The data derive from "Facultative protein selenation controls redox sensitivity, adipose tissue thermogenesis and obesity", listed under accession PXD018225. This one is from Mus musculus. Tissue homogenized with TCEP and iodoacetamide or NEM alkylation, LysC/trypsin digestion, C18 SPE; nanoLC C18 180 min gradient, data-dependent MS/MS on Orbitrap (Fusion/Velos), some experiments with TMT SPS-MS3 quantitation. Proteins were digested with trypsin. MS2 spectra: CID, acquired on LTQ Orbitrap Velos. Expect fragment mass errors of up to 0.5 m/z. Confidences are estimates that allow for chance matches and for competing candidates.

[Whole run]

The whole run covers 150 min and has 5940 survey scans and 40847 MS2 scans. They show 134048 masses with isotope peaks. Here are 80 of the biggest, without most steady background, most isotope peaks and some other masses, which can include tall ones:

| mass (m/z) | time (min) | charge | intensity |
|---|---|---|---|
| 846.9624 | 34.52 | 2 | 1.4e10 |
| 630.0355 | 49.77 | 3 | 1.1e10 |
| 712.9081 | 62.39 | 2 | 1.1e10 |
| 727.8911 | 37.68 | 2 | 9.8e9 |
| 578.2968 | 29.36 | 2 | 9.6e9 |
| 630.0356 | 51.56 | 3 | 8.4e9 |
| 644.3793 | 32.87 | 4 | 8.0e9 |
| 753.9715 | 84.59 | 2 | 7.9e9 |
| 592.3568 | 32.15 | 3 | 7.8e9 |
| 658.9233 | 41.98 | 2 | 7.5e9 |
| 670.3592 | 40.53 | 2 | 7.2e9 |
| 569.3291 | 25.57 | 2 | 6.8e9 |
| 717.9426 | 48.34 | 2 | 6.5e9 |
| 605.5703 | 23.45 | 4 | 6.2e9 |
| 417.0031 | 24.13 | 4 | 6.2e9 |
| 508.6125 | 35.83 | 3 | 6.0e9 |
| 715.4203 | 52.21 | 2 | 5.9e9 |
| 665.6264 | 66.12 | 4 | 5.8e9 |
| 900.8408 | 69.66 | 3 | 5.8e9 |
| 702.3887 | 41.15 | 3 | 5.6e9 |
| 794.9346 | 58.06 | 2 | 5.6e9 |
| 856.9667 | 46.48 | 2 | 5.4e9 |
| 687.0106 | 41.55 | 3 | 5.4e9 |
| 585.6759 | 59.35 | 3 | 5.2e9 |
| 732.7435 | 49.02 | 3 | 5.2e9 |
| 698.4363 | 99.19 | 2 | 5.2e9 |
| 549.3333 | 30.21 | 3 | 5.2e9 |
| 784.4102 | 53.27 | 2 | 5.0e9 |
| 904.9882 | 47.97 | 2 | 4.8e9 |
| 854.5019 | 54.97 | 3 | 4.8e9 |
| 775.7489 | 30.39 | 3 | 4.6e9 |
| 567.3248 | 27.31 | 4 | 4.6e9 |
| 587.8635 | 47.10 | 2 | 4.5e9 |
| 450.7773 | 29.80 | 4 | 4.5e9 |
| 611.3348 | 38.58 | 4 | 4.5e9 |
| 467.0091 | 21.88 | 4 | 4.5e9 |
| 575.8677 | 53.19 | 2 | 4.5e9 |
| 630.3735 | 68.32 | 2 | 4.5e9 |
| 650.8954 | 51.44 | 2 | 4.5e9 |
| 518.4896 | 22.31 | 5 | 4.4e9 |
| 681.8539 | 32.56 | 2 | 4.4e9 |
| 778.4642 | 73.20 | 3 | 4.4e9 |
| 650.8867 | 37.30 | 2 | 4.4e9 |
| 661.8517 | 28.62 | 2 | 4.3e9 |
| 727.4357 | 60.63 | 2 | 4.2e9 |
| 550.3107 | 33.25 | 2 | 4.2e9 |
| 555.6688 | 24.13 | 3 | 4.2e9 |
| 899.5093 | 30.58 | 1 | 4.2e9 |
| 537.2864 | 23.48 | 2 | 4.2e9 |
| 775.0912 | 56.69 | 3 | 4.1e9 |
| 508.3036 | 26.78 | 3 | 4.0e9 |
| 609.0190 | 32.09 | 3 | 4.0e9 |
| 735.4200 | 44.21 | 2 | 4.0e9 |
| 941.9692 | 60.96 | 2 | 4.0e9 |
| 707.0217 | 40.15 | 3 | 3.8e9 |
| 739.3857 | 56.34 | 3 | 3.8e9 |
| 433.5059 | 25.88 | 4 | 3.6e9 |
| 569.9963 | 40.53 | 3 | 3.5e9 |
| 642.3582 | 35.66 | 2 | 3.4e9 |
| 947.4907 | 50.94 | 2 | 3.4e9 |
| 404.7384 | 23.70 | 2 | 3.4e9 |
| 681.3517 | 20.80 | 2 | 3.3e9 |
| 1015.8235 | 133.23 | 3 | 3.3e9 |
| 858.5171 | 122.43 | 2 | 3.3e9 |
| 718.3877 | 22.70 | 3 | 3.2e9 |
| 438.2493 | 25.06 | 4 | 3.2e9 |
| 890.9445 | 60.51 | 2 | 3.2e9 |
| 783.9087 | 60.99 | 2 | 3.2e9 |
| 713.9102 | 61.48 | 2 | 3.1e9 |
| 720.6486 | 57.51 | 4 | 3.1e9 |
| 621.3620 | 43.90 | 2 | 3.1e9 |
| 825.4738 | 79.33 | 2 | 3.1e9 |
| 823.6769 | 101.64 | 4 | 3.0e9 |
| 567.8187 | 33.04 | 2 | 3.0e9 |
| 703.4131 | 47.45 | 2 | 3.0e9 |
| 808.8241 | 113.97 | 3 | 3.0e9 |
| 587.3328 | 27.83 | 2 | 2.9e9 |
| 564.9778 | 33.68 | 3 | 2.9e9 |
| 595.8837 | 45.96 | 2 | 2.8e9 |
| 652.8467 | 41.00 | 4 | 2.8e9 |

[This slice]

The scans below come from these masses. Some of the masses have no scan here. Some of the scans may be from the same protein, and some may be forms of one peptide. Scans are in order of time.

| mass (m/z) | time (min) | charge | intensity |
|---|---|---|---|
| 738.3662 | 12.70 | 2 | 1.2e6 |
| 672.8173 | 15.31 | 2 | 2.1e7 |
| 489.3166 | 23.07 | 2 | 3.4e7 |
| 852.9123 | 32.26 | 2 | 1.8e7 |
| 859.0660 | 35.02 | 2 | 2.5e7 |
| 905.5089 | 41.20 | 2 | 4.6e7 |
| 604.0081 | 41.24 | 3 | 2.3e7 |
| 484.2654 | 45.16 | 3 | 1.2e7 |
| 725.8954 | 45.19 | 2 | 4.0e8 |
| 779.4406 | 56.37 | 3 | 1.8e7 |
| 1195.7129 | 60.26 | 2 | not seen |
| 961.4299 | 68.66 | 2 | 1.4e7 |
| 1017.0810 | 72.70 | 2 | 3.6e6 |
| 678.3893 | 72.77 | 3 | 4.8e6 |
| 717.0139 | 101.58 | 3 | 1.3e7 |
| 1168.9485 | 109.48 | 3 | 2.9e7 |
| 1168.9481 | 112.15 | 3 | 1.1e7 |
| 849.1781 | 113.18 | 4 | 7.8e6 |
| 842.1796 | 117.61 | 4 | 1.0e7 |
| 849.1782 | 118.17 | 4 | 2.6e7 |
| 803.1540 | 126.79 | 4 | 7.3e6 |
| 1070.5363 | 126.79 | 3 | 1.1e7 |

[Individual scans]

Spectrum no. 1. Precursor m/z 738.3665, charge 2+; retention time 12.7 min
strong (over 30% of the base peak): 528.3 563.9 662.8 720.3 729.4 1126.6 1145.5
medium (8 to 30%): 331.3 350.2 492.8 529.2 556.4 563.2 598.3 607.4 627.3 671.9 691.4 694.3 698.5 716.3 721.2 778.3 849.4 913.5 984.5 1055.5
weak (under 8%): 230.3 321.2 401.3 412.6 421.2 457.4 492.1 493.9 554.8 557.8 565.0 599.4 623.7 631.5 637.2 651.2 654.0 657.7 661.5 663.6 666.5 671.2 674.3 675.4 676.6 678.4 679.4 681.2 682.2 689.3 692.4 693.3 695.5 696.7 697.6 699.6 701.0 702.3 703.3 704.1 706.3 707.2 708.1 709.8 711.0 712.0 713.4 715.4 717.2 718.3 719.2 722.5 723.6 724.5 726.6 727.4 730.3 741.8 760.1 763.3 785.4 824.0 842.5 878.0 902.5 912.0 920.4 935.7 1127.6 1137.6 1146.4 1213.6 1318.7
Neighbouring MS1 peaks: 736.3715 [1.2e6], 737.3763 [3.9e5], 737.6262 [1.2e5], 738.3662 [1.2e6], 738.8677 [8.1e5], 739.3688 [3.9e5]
Candidates, best first:
#1 [TMT6plex]-TPGAAASGAAAASED	almost certain
From: Mitochondrial import receptor subunit TOM40 homolog (Tomm40, Q9QYA2)
Fragment ions: {"y3": 350.2, "y4": 421.2, "y5": 492.1, "y6": 563.2, "y8": 691.4, "y9": 778.3, "y10": 849.4, "y11": 920.4, "y14": 1145.5, "b1": 331.3, "b4": 556.4, "b5": 627.3, "b6": 698.5, "b7": 785.4, "b8": 842.5, "b9": 913.5, "b10": 984.5, "b11": 1055.5, "b12": 1126.6, "b13": 1213.6, "a4": 528.3, "prec-H2O²⁺": 729.4, "b6+i": 699.6, "y14+i": 1146.4}

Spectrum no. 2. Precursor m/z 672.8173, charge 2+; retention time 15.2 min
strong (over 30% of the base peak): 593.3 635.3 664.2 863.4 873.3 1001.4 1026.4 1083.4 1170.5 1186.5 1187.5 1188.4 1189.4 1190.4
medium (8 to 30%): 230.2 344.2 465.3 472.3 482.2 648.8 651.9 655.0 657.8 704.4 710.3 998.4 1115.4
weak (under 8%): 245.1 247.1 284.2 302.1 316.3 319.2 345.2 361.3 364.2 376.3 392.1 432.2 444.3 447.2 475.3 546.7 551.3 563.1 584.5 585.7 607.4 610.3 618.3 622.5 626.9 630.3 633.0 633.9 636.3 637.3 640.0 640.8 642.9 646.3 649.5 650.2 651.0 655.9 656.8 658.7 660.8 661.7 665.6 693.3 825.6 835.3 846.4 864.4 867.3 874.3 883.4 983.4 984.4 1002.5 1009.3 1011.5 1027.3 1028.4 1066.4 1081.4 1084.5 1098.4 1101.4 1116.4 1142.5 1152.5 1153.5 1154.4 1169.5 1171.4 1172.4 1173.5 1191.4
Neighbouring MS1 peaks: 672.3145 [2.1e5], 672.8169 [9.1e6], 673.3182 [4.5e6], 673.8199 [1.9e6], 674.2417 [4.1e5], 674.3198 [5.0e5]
Candidates, best first:
#1 [TMT6plex]-NQYC[Nethylmaleimide]YGSR	almost certain
From: FAST kinase domain-containing protein 5, mitochondrial (Fastkd5, Q7TMV3)
Fragment ions: {"y3": 319.2, "y4": 482.2, "y5": 710.3, "y6": 873.3, "y7": 1001.4, "b1": 344.2, "b2": 472.3, "b3": 635.3, "b4": 863.4, "b5": 1026.4, "b6": 1083.4, "b7": 1170.5, "y2-NH3": 245.1, "y3-NH3": 302.1, "y4-NH3": 465.3, "y5-NH3": 693.3, "y7-H2O": 983.4, "y7-NH3": 984.4, "b3-NH3": 618.3, "b4-NH3": 846.4, "b5-NH3": 1009.3, "b6-NH3": 1066.4, "b7-H2O": 1152.5, "a1": 316.3, "a2": 444.3, "a3": 607.4, "a4": 835.3, "a5": 998.4, "a7": 1142.5, "prec-H2O²⁺": 664.2, "b3+i": 636.3, "b4+i": 864.4, "y6+i": 874.3, "y7+i": 1002.5, "b5+i": 1027.3, "b6+i": 1084.5, "b7+i": 1171.4}

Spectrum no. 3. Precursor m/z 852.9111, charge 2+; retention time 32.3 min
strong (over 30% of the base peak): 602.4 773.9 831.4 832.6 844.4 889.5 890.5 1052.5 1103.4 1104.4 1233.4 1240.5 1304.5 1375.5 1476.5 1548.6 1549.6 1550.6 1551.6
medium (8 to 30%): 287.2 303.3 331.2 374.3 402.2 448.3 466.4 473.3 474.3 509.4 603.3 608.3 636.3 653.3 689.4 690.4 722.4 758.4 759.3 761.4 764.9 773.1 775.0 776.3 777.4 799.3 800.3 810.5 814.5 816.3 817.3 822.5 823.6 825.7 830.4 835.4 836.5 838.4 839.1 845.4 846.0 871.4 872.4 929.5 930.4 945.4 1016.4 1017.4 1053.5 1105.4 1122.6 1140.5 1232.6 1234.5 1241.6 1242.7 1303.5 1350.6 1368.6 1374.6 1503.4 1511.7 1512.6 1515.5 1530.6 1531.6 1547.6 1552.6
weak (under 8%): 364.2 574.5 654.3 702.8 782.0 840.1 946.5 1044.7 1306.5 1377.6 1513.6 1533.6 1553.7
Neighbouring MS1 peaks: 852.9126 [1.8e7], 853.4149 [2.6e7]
Candidates, best first:
#1 [TMT6plex]-TAAESSLYSC[Nethylmaleimide]YR	almost certain
From: Ganglioside-induced differentiation-associated protein 2 (Gdap2, Q9DBL2)
Fragment ions: {"y4": 653.3, "y5": 816.3, "y6": 929.5, "y7": 1016.4, "y8": 1103.4, "y9": 1232.6, "y10": 1303.5, "y11": 1374.6, "b1": 331.2, "b2": 402.2, "b3": 473.3, "b4": 602.4, "b5": 689.4, "b6": 776.3, "b7": 889.5, "b8": 1052.5, "b11": 1530.6, "y5-NH3": 799.3, "b6-H2O": 758.4, "b7-H2O": 871.4, "a1": 303.3, "a2": 374.3, "a4": 574.5, "b4+i": 603.3, "y4+i": 654.3, "b7-H2O+i": 872.4, "b8+i": 1053.5}

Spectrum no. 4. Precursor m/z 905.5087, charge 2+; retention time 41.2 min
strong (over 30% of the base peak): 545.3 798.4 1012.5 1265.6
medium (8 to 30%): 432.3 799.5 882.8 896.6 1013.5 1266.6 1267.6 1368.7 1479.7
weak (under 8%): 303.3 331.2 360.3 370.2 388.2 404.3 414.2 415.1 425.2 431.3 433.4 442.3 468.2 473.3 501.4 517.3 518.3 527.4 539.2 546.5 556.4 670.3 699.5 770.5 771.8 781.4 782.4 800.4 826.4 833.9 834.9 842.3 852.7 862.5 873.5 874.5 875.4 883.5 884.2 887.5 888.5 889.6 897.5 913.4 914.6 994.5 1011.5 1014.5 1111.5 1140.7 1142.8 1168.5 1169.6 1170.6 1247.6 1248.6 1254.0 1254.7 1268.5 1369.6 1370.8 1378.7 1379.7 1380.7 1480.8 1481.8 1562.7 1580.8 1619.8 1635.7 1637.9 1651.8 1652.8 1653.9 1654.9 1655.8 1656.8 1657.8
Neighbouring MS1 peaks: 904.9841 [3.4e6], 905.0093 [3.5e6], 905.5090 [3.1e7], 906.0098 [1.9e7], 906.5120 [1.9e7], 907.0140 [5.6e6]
Candidates, best first:
#1 [TMT6plex]-TTLPGVVDGANNPGIR	almost certain
From: Acid sphingomyelinase-like phosphodiesterase 3b (Smpdl3b, P58242)
Fragment ions: {"y4": 442.3, "y6": 670.3, "y8": 798.4, "y9": 913.4, "y11": 1111.5, "y12": 1168.5, "y13": 1265.6, "y14": 1378.7, "y15": 1479.7, "b1": 331.2, "b2": 432.3, "b3": 545.3, "b5": 699.5, "b7": 897.5, "b11": 1254.7, "b12": 1368.7, "b15": 1635.7, "y4-NH3": 425.2, "y13-NH3": 1248.6, "b2-H2O": 414.2, "b3-H2O": 527.4, "a1": 303.3, "a2": 404.3, "a3": 517.3, "a6": 770.5, "y10 or b8": 1012.5, "prec-H2O²⁺": 896.6, "b2-H2O+i": 415.1, "b2+i": 433.4, "b3+i": 546.5, "y8+i": 799.5, "y9+i": 914.6, "y12+i": 1169.6, "y13+i": 1266.6, "b12+i": 1369.6, "y14+i": 1379.7, "y15+i": 1480.8}

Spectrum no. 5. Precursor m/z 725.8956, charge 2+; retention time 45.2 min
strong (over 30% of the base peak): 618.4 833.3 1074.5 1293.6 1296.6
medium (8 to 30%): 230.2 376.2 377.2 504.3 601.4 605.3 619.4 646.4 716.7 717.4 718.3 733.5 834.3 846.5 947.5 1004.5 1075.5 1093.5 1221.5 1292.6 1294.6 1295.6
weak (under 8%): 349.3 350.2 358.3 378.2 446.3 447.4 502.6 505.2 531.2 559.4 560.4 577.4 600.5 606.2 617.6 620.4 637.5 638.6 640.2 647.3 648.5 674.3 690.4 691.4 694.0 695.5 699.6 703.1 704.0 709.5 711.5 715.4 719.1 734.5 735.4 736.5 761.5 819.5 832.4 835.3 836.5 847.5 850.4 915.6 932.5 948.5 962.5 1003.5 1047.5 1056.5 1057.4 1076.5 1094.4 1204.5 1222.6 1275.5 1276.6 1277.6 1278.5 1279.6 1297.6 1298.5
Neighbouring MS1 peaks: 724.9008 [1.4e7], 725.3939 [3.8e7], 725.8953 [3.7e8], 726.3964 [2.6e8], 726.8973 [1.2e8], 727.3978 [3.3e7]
Candidates, best first:
#1 [TMT6plex]-FC[Nethylmaleimide]LDNGAK[TMT6plex]	almost certain
From: Phosphoglycerate kinase 1 (Pgk1, P09411)
Fragment ions: {"y1": 376.2, "y2": 447.4, "y3": 504.3, "y4": 618.4, "y5": 733.5, "y6": 846.5, "y7": 1074.5, "b1": 377.2, "b2": 605.3, "b4": 833.3, "b5": 947.5, "b6": 1004.5, "y4-NH3": 601.4, "y5-H2O": 715.4, "a1": 349.3, "a2": 577.4, "a3": 690.4, "a7": 1047.5, "prec-H2O²⁺": 716.7, "b1+i": 378.2, "y3+i": 505.2, "b2+i": 606.2, "y4+i": 619.4, "y5+i": 734.5, "b4+i": 834.3, "y6+i": 847.5, "b5+i": 948.5}

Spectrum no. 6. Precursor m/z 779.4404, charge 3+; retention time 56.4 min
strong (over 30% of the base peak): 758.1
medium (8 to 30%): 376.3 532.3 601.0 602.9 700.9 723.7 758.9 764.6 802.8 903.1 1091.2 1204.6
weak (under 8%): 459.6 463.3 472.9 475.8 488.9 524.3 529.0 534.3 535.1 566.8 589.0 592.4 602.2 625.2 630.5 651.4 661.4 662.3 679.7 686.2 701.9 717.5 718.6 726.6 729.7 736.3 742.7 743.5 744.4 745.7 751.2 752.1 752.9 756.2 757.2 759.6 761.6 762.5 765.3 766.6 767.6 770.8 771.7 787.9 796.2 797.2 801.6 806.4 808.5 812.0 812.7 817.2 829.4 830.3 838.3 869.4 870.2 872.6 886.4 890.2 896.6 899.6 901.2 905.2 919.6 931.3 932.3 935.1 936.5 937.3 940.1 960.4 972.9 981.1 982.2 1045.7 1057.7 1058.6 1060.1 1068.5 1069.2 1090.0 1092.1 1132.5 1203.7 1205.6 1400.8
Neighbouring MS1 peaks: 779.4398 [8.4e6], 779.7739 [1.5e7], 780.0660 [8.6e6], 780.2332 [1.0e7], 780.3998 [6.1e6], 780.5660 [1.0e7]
Candidates, best first:
#1 [TMT6plex]-C[Nethylmaleimide]K[TMT6plex]ELFPVQM[Oxidation]EGVK[TMT6plex]	almost certain
From: Mitochondrial import receptor subunit TOM40 homolog (Tomm40, Q9QYA2)
Fragment ions: {"y1": 376.3, "y3": 532.3, "y4": 661.4, "y5": 808.5, "y6": 936.5, "y8": 1132.5, "b4": 1057.7, "b5": 1204.6, "b5²⁺": 602.9, "b7": 1400.8, "b7²⁺": 700.9, "b8²⁺": 764.6, "b10²⁺": 903.1, "y4+i": 662.3, "b4+i": 1058.6, "b5+i": 1205.6}

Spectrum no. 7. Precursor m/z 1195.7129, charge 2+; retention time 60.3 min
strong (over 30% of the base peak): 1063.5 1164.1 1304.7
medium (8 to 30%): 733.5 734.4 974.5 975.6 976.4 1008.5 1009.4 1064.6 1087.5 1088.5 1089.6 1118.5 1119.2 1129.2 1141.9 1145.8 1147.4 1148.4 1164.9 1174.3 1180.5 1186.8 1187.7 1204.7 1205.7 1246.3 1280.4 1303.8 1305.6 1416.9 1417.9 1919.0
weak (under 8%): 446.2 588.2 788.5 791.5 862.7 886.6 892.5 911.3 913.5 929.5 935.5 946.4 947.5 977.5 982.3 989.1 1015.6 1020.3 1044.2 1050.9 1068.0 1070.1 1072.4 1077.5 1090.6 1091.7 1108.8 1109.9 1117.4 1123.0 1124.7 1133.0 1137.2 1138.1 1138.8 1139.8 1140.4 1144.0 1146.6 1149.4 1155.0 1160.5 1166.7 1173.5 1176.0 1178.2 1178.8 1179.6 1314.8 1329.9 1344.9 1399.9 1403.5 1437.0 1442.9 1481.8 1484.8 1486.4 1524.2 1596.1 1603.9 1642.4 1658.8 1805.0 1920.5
Candidates, best first:
#1 [TMT6plex]-GSVNSNWIVGATLEK[TMT6plex]K[TMT6plex]	almost certain
From: Mitochondrial import receptor subunit TOM40 homolog (Tomm40, Q9QYA2)
Fragment ions: {"y2": 733.5, "y4": 975.6, "y7": 1204.7, "y8": 1303.8, "y9": 1416.9, "b6": 788.5, "b7": 974.5, "b8": 1087.5, "b11": 1314.8, "y9-NH3": 1399.9, "a7": 946.4, "prec-H2O²⁺": 1186.8, "b8+i": 1088.5}

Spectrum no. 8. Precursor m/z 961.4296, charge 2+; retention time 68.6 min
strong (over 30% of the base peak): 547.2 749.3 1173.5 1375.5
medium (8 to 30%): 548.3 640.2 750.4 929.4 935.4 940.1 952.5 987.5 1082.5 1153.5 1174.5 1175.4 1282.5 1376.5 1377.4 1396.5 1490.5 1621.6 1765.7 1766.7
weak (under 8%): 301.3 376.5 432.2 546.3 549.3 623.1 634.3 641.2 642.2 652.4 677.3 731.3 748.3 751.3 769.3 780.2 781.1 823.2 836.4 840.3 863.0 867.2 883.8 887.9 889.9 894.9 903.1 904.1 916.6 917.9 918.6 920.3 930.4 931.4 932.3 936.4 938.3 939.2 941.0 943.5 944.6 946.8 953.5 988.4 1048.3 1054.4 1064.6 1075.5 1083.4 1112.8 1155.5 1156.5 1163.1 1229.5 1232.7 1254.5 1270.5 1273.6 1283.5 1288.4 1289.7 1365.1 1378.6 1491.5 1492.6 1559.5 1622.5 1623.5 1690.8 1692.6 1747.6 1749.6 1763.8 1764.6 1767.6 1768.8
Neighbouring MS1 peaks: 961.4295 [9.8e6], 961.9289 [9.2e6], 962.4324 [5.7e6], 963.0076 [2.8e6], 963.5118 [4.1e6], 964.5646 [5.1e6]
Candidates, best first:
#1 [TMT6plex]-AMDSDWFAQ[Deamidated]NYMGR	almost certain
From: Trifunctional enzyme subunit beta, mitochondrial (Hadhb, Q99JY0)
Fragment ions: {"y5": 640.2, "y6": 769.3, "y7": 840.3, "y8": 987.5, "y9": 1173.5, "y10": 1288.4, "y11": 1375.5, "y12": 1490.5, "y13": 1621.6, "b2": 432.2, "b3": 547.2, "b4": 634.3, "b5": 749.3, "b6": 935.4, "b7": 1082.5, "b8": 1153.5, "b9": 1282.5, "b10": 1396.5, "b11": 1559.5, "b12": 1690.8, "b13": 1747.6, "y5-NH3": 623.1, "y9-H2O": 1155.5, "y9-NH3": 1156.5, "y10-H2O": 1270.5, "b5-H2O": 731.3, "a7": 1054.4, "prec-H2O²⁺": 952.5, "b3+i": 548.3, "y5+i": 641.2, "b5+i": 750.4, "b6+i": 936.4, "y8+i": 988.4, "b7+i": 1083.4, "y9+i": 1174.5, "b9+i": 1283.5, "y11+i": 1376.5, "y12+i": 1491.5, "y13+i": 1622.5}

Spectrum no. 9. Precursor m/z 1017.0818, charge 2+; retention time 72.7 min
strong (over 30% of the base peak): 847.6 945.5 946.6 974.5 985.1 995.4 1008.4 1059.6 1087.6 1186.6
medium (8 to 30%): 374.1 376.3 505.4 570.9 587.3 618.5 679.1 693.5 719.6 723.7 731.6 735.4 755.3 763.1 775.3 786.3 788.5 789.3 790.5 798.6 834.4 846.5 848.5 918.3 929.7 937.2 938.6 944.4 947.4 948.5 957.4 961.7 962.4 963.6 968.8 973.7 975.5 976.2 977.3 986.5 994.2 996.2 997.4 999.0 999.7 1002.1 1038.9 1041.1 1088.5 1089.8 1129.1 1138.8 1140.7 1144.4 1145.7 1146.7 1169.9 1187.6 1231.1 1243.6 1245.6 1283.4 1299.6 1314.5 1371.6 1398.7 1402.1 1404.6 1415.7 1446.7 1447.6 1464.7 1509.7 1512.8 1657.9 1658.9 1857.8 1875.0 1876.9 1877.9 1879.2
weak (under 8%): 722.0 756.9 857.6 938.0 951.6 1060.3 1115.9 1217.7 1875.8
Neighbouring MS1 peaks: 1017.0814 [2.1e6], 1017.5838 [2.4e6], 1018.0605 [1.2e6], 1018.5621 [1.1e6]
Relative to scan 7, this peptide measures about 357.26 Da lighter. Recurring here: that scan's b6, b7 and b8. Shifted by that mass: scan 7's y2 to 376.3 (y1 here), y4 to 618.5 (y3 here), y7 to 847.6 (y6 here), y8 to 946.6 (y7 here), y9 to 1059.6 (y8 here).
Candidates, best first:
#1 [TMT6plex]-GSVNSNWIVGATLEK[TMT6plex]	almost certain
From: Mitochondrial import receptor subunit TOM40 homolog (Tomm40, Q9QYA2)
Fragment ions: {"y1": 376.3, "y2": 505.4, "y3": 618.5, "y4": 719.6, "y5": 790.5, "y6": 847.6, "y7": 946.6, "y8": 1059.6, "y9": 1245.6, "y11": 1446.7, "b2": 374.1, "b4": 587.3, "b6": 788.5, "b7": 974.5, "b8": 1087.6, "b9": 1186.6, "b10": 1243.6, "b12": 1415.7, "b14": 1657.9, "b7-NH3": 957.4, "b12-NH3": 1398.7, "prec-H2O²⁺": 1008.4, "y6+i": 848.5, "b7+i": 975.5, "b8+i": 1088.5, "b9+i": 1187.6, "y11+i": 1447.6, "b14+i": 1658.9}

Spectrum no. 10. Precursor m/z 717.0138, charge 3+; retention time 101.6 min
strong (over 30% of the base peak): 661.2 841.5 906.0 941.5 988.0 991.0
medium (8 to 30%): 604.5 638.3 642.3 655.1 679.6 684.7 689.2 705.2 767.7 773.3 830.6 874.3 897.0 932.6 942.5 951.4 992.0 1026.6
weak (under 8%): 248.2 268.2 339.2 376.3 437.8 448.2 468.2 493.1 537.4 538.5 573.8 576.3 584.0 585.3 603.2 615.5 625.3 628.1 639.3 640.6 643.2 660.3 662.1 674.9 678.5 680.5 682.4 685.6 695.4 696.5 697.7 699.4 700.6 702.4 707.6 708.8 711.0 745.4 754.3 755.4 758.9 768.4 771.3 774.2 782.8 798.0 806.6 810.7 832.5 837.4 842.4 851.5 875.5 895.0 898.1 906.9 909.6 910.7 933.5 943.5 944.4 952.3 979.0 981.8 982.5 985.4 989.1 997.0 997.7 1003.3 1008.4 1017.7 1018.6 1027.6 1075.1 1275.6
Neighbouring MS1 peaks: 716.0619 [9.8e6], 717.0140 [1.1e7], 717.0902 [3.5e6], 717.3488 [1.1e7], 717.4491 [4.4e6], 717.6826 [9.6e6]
Candidates, best first:
#1 [TMT6plex]-PAVAEFSTNETMGHSADR	highly likely
From: Trifunctional enzyme subunit beta, mitochondrial (Hadhb, Q99JY0)
Fragment ions: {"y4": 448.2, "y5": 585.3, "y6": 642.3, "y7": 773.3, "y8": 874.3, "y9": 1003.3, "b10": 1275.6, "b10²⁺": 638.3, "b11²⁺": 689.2, "b17²⁺": 988.0, "y6+i": 643.2, "y7+i": 774.2, "y8+i": 875.5}

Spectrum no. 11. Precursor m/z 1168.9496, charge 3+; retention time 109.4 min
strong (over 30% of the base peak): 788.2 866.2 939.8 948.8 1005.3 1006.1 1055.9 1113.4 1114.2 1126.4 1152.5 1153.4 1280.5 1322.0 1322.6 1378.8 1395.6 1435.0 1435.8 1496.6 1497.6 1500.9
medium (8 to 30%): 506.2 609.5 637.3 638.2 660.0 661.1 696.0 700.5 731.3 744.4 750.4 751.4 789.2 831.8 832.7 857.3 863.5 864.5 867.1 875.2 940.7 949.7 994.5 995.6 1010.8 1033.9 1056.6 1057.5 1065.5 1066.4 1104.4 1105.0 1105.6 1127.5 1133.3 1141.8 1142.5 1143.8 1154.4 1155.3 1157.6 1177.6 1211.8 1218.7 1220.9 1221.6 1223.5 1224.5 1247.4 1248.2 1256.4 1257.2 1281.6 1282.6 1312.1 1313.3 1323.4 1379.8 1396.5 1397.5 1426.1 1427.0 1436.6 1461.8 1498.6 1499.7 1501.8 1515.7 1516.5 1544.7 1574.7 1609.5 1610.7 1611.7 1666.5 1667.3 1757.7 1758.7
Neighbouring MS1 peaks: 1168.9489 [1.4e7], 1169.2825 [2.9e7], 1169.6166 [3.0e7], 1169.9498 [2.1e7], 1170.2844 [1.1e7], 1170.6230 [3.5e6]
Candidates, best first:
#1 [TMT6plex]-IK[TMT6plex]PYGTVTAANSSFLTDGASAMLIMSEDR	almost certain
From: Trifunctional enzyme subunit beta, mitochondrial (Hadhb, Q99JY0)
Fragment ions: {"y4": 506.2, "y5": 637.3, "y6": 750.4, "y7": 863.5, "y8": 994.5, "y9": 1065.5, "y10": 1152.5, "y11": 1223.5, "y12": 1280.5, "y13": 1395.6, "y14": 1496.6, "y15": 1609.5, "b2": 700.5, "b7²⁺": 609.5, "b8²⁺": 660.0, "b11": 1574.7, "b11²⁺": 788.2, "b13²⁺": 875.2, "b14²⁺": 948.8, "b15²⁺": 1005.3, "b16²⁺": 1055.9, "b17²⁺": 1113.4, "b18²⁺": 1141.8, "b20²⁺": 1220.9, "b21²⁺": 1256.4, "b22²⁺": 1322.0, "b24²⁺": 1435.0, "y6+i": 751.4, "y7+i": 864.5, "y8+i": 995.6, "y10+i": 1153.4, "y12+i": 1281.6, "y13+i": 1396.5, "y14+i": 1497.6, "y15+i": 1610.7}

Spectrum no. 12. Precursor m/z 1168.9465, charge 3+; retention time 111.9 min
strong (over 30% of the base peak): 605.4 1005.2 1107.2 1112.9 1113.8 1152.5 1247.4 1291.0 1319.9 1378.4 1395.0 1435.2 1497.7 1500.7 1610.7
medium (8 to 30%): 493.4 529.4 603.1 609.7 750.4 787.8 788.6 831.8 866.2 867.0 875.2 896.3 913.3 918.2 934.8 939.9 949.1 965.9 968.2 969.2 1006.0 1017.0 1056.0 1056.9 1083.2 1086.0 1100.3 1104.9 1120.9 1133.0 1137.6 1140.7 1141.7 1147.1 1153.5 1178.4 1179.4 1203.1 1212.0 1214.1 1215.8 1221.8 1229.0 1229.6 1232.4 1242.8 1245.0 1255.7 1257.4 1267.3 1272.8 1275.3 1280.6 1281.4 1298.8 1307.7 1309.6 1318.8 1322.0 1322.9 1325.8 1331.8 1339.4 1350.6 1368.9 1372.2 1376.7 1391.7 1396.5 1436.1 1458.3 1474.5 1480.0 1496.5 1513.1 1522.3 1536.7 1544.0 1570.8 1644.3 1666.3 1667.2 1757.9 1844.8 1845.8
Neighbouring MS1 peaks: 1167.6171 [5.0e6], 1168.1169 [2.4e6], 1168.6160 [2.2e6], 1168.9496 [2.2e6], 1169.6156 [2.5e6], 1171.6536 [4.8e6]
The same precursor as scan 11, but 3 min later. Shared peaks include scan 11's b17²⁺, b18²⁺, b22²⁺, b24²⁺, y6, y10, y12 and y14.
Candidates, best first:
#1 [TMT6plex]-IK[TMT6plex]PYGTVTAANSSFLTDGASAMLIMSEDR	almost certain
From: Trifunctional enzyme subunit beta, mitochondrial (Hadhb, Q99JY0)
Fragment ions: {"y6": 750.4, "y10": 1152.5, "y12": 1280.6, "y14": 1496.5, "y18²⁺": 965.9, "b8": 1318.8, "b13²⁺": 875.2, "b15²⁺": 1005.2, "b16²⁺": 1056.0, "b17²⁺": 1112.9, "b18²⁺": 1141.7, "b22²⁺": 1322.0, "b23²⁺": 1378.4, "b24²⁺": 1435.2, "b25²⁺": 1500.7, "b26²⁺": 1544.0, "b21-H2O²⁺": 1247.4, "y10+i": 1153.5}

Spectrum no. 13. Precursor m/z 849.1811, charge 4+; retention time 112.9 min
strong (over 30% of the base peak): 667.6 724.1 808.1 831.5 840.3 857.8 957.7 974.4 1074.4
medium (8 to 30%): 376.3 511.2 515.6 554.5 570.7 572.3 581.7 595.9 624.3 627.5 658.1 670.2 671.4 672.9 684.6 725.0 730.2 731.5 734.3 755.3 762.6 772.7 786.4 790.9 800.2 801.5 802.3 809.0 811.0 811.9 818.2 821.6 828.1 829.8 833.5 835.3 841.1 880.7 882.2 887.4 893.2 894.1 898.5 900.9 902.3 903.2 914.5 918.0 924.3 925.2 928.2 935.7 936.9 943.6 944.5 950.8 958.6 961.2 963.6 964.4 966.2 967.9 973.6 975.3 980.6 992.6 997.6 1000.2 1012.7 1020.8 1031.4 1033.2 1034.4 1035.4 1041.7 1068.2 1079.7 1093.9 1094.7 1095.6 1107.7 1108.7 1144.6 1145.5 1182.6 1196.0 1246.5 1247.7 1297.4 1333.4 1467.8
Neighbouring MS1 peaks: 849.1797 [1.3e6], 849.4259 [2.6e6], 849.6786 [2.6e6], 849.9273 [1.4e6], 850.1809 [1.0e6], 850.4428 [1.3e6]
Candidates, best first:
#1 [TMT6plex]-FRLNFLSPELPAVAEFSTNETMGHS[Formyl]ADR	more likely than not
From: Trifunctional enzyme subunit beta, mitochondrial (Hadhb, Q99JY0), if the peptide is right
Fragment ions: {"y6": 670.2, "y8": 902.3, "y9": 1031.4, "y12": 1333.4, "y18²⁺": 974.4, "b10²⁺": 724.1, "b12²⁺": 808.1, "b13²⁺": 857.8, "b14²⁺": 893.2, "b15²⁺": 957.7, "b17²⁺": 1074.4, "b21²⁺": 1297.4, "a6": 992.6, "b9²⁺ or y12²⁺": 667.6, "y11 or b20²⁺": 1246.5}

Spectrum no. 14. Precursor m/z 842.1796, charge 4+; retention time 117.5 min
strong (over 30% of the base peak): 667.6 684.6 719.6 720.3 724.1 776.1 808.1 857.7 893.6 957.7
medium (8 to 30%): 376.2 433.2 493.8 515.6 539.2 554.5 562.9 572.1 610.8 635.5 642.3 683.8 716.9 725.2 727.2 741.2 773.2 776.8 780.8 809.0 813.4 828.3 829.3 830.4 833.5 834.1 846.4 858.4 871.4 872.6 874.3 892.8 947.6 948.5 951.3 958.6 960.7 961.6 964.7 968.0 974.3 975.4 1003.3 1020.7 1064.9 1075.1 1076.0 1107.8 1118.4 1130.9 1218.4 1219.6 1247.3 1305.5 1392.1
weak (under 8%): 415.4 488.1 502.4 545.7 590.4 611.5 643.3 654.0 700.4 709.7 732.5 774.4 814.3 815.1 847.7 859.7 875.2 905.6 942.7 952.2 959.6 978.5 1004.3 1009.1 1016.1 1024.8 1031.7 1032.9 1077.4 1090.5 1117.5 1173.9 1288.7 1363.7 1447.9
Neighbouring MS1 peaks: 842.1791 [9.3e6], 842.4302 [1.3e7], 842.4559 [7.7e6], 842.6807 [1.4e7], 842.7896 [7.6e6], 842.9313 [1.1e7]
Compared with scan 10, the neutral mass is about 1216.67 Da heavier. Shared peaks include scan 10's y6, y7, y8 and y9.
Candidates, best first:
#1 [TMT6plex]-FRLNFLSPELPAVAEFSTNETMGHSADR	almost certain
From: Trifunctional enzyme subunit beta, mitochondrial (Hadhb, Q99JY0)
Fragment ions: {"y6": 642.3, "y7": 773.2, "y8": 874.3, "y9": 1003.3, "y10": 1117.5, "y11": 1218.4, "y12": 1305.5, "y18²⁺": 960.7, "b7²⁺": 554.5, "b9²⁺": 667.6, "b10²⁺": 724.1, "b12²⁺": 808.1, "b13²⁺": 857.7, "b14²⁺": 892.8, "b15²⁺": 957.7, "b7-NH3": 1090.5, "b15-H2O²⁺": 948.5, "y6+i": 643.3, "y7+i": 774.4, "y8+i": 875.2, "y9+i": 1004.3}

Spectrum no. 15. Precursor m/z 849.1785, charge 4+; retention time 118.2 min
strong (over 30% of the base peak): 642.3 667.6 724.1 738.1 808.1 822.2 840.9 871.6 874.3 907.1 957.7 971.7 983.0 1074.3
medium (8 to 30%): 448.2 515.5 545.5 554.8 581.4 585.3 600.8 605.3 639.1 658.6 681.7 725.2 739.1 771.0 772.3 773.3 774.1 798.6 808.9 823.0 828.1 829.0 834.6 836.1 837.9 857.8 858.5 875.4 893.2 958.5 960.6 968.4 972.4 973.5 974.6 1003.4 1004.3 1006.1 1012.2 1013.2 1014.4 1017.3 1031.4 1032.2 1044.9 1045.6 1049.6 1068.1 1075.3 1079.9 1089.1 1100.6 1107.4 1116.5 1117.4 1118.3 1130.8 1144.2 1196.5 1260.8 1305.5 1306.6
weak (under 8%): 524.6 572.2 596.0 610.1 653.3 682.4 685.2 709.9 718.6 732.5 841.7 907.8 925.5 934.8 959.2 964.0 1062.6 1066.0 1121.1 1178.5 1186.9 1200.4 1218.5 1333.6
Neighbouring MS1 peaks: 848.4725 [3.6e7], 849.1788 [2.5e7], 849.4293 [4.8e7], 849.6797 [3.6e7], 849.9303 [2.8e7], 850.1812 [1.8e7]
Candidates, best first: no reliable match

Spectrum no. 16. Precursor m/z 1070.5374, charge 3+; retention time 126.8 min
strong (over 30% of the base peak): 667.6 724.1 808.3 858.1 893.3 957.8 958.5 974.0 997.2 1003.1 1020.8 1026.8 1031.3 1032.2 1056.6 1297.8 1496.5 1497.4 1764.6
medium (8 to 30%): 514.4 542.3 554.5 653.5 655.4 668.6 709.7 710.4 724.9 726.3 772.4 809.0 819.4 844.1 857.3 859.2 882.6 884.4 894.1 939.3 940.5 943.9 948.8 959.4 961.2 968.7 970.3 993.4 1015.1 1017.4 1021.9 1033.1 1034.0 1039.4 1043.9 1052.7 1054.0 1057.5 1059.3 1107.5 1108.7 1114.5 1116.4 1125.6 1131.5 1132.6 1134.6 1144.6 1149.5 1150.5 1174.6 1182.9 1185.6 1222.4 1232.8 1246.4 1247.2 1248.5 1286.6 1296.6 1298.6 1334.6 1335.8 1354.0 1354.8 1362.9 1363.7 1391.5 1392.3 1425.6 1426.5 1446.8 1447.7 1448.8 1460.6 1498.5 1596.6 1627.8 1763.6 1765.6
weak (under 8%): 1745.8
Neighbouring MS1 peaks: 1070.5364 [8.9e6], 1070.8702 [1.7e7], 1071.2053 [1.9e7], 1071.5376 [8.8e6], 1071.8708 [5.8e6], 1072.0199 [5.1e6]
Against scan 14, the neutral mass is about 156.10 Da lighter. Shared peaks include scan 14's b7²⁺, b9²⁺, b10²⁺, b12²⁺, b14²⁺ and b15²⁺. Shifted by that mass, divided by the ion's charge: that scan's y10 to 961.2 (y9 here), y12 to 1149.5 (y11 here), y18²⁺ to 882.6 (y17²⁺ here).
Candidates, best first:
#1 [TMT6plex]-FRLNFLSPELPAVAEFSTNETMGHSAD	almost certain
From: Trifunctional enzyme subunit beta, mitochondrial (Hadhb, Q99JY0)
Fragment ions: {"y9": 961.2, "y11": 1149.5, "y12": 1296.6, "y13": 1425.6, "y14": 1496.5, "y17": 1763.6, "y17²⁺": 882.6, "b6": 1020.8, "b7": 1107.5, "b7²⁺": 554.5, "b9²⁺": 667.6, "b10": 1446.8, "b10²⁺": 724.1, "b12²⁺": 808.3, "b14²⁺": 893.3, "b15²⁺": 957.8, "b16²⁺": 1031.3, "b22²⁺": 1362.9, "b23²⁺": 1391.5, "y17-H2O": 1745.8, "b6+i": 1021.9, "y13+i": 1426.5, "y14+i": 1497.4}

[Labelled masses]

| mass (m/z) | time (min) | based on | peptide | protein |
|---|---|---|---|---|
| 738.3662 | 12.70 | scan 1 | [TMT6plex]-TPGAAASGAAAASED | Tomm40 |
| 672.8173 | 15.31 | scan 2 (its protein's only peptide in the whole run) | [TMT6plex]-NQYC[Nethylmaleimide]YGSR | Fastkd5 (rests on one peptide) |
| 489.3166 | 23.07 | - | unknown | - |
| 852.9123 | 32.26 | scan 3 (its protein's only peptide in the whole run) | [TMT6plex]-TAAESSLYSC[Nethylmaleimide]YR | Gdap2 (rests on one peptide) |
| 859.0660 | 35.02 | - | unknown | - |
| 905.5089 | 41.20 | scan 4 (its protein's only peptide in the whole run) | [TMT6plex]-TTLPGVVDGANNPGIR | Smpdl3b (rests on one peptide) |
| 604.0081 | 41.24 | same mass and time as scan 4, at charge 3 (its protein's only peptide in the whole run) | [TMT6plex]-TTLPGVVDGANNPGIR | Smpdl3b (rests on one peptide) |
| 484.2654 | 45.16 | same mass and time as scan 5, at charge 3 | [TMT6plex]-FC[Nethylmaleimide]LDNGAK[TMT6plex] | Pgk1 |
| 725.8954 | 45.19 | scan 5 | [TMT6plex]-FC[Nethylmaleimide]LDNGAK[TMT6plex] | Pgk1 |
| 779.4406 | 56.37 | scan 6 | [TMT6plex]-C[Nethylmaleimide]K[TMT6plex]ELFPVQM[Oxidation]EGVK[TMT6plex] | Tomm40 |
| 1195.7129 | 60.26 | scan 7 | [TMT6plex]-GSVNSNWIVGATLEK[TMT6plex]K[TMT6plex] | Tomm40 |
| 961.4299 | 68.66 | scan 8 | [TMT6plex]-AMDSDWFAQ[Deamidated]NYMGR | Hadhb |
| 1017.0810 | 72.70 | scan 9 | [TMT6plex]-GSVNSNWIVGATLEK[TMT6plex] | Tomm40 |
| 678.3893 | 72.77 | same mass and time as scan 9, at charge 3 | [TMT6plex]-GSVNSNWIVGATLEK[TMT6plex] | Tomm40 |
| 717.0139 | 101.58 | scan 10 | [TMT6plex]-PAVAEFSTNETMGHSADR | Hadhb |
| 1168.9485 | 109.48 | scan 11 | [TMT6plex]-IK[TMT6plex]PYGTVTAANSSFLTDGASAMLIMSEDR | Hadhb |
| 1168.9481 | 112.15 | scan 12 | [TMT6plex]-IK[TMT6plex]PYGTVTAANSSFLTDGASAMLIMSEDR | Hadhb |
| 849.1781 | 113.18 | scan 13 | [TMT6plex]-FRLNFLSPELPAVAEFSTNETMGHS[Formyl]ADR (uncertain) | Hadhb, if the peptide is right |
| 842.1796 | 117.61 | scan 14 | [TMT6plex]-FRLNFLSPELPAVAEFSTNETMGHSADR | Hadhb |
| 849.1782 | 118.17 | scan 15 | unknown | - |
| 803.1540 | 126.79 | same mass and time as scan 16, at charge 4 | [TMT6plex]-FRLNFLSPELPAVAEFSTNETMGHSAD | Hadhb |
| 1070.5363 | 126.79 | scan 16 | [TMT6plex]-FRLNFLSPELPAVAEFSTNETMGHSAD | Hadhb |

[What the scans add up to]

- Scans 1, 6, 7 and 9: 4 peptides of Mitochondrial import receptor subunit TOM40 homolog (Tomm40, Q9QYA2). These scans cover residues 57-71, 90-102 and 316-331 of its 361 residues.
- Scans 8, 10, 11, 12, 14 and 16: 5 peptides of Trifunctional enzyme subunit beta, mitochondrial (Hadhb, Q99JY0). These scans cover residues 203-230, 298-326 and 393-406 of its 475 residues. Scan 13 may belong here too.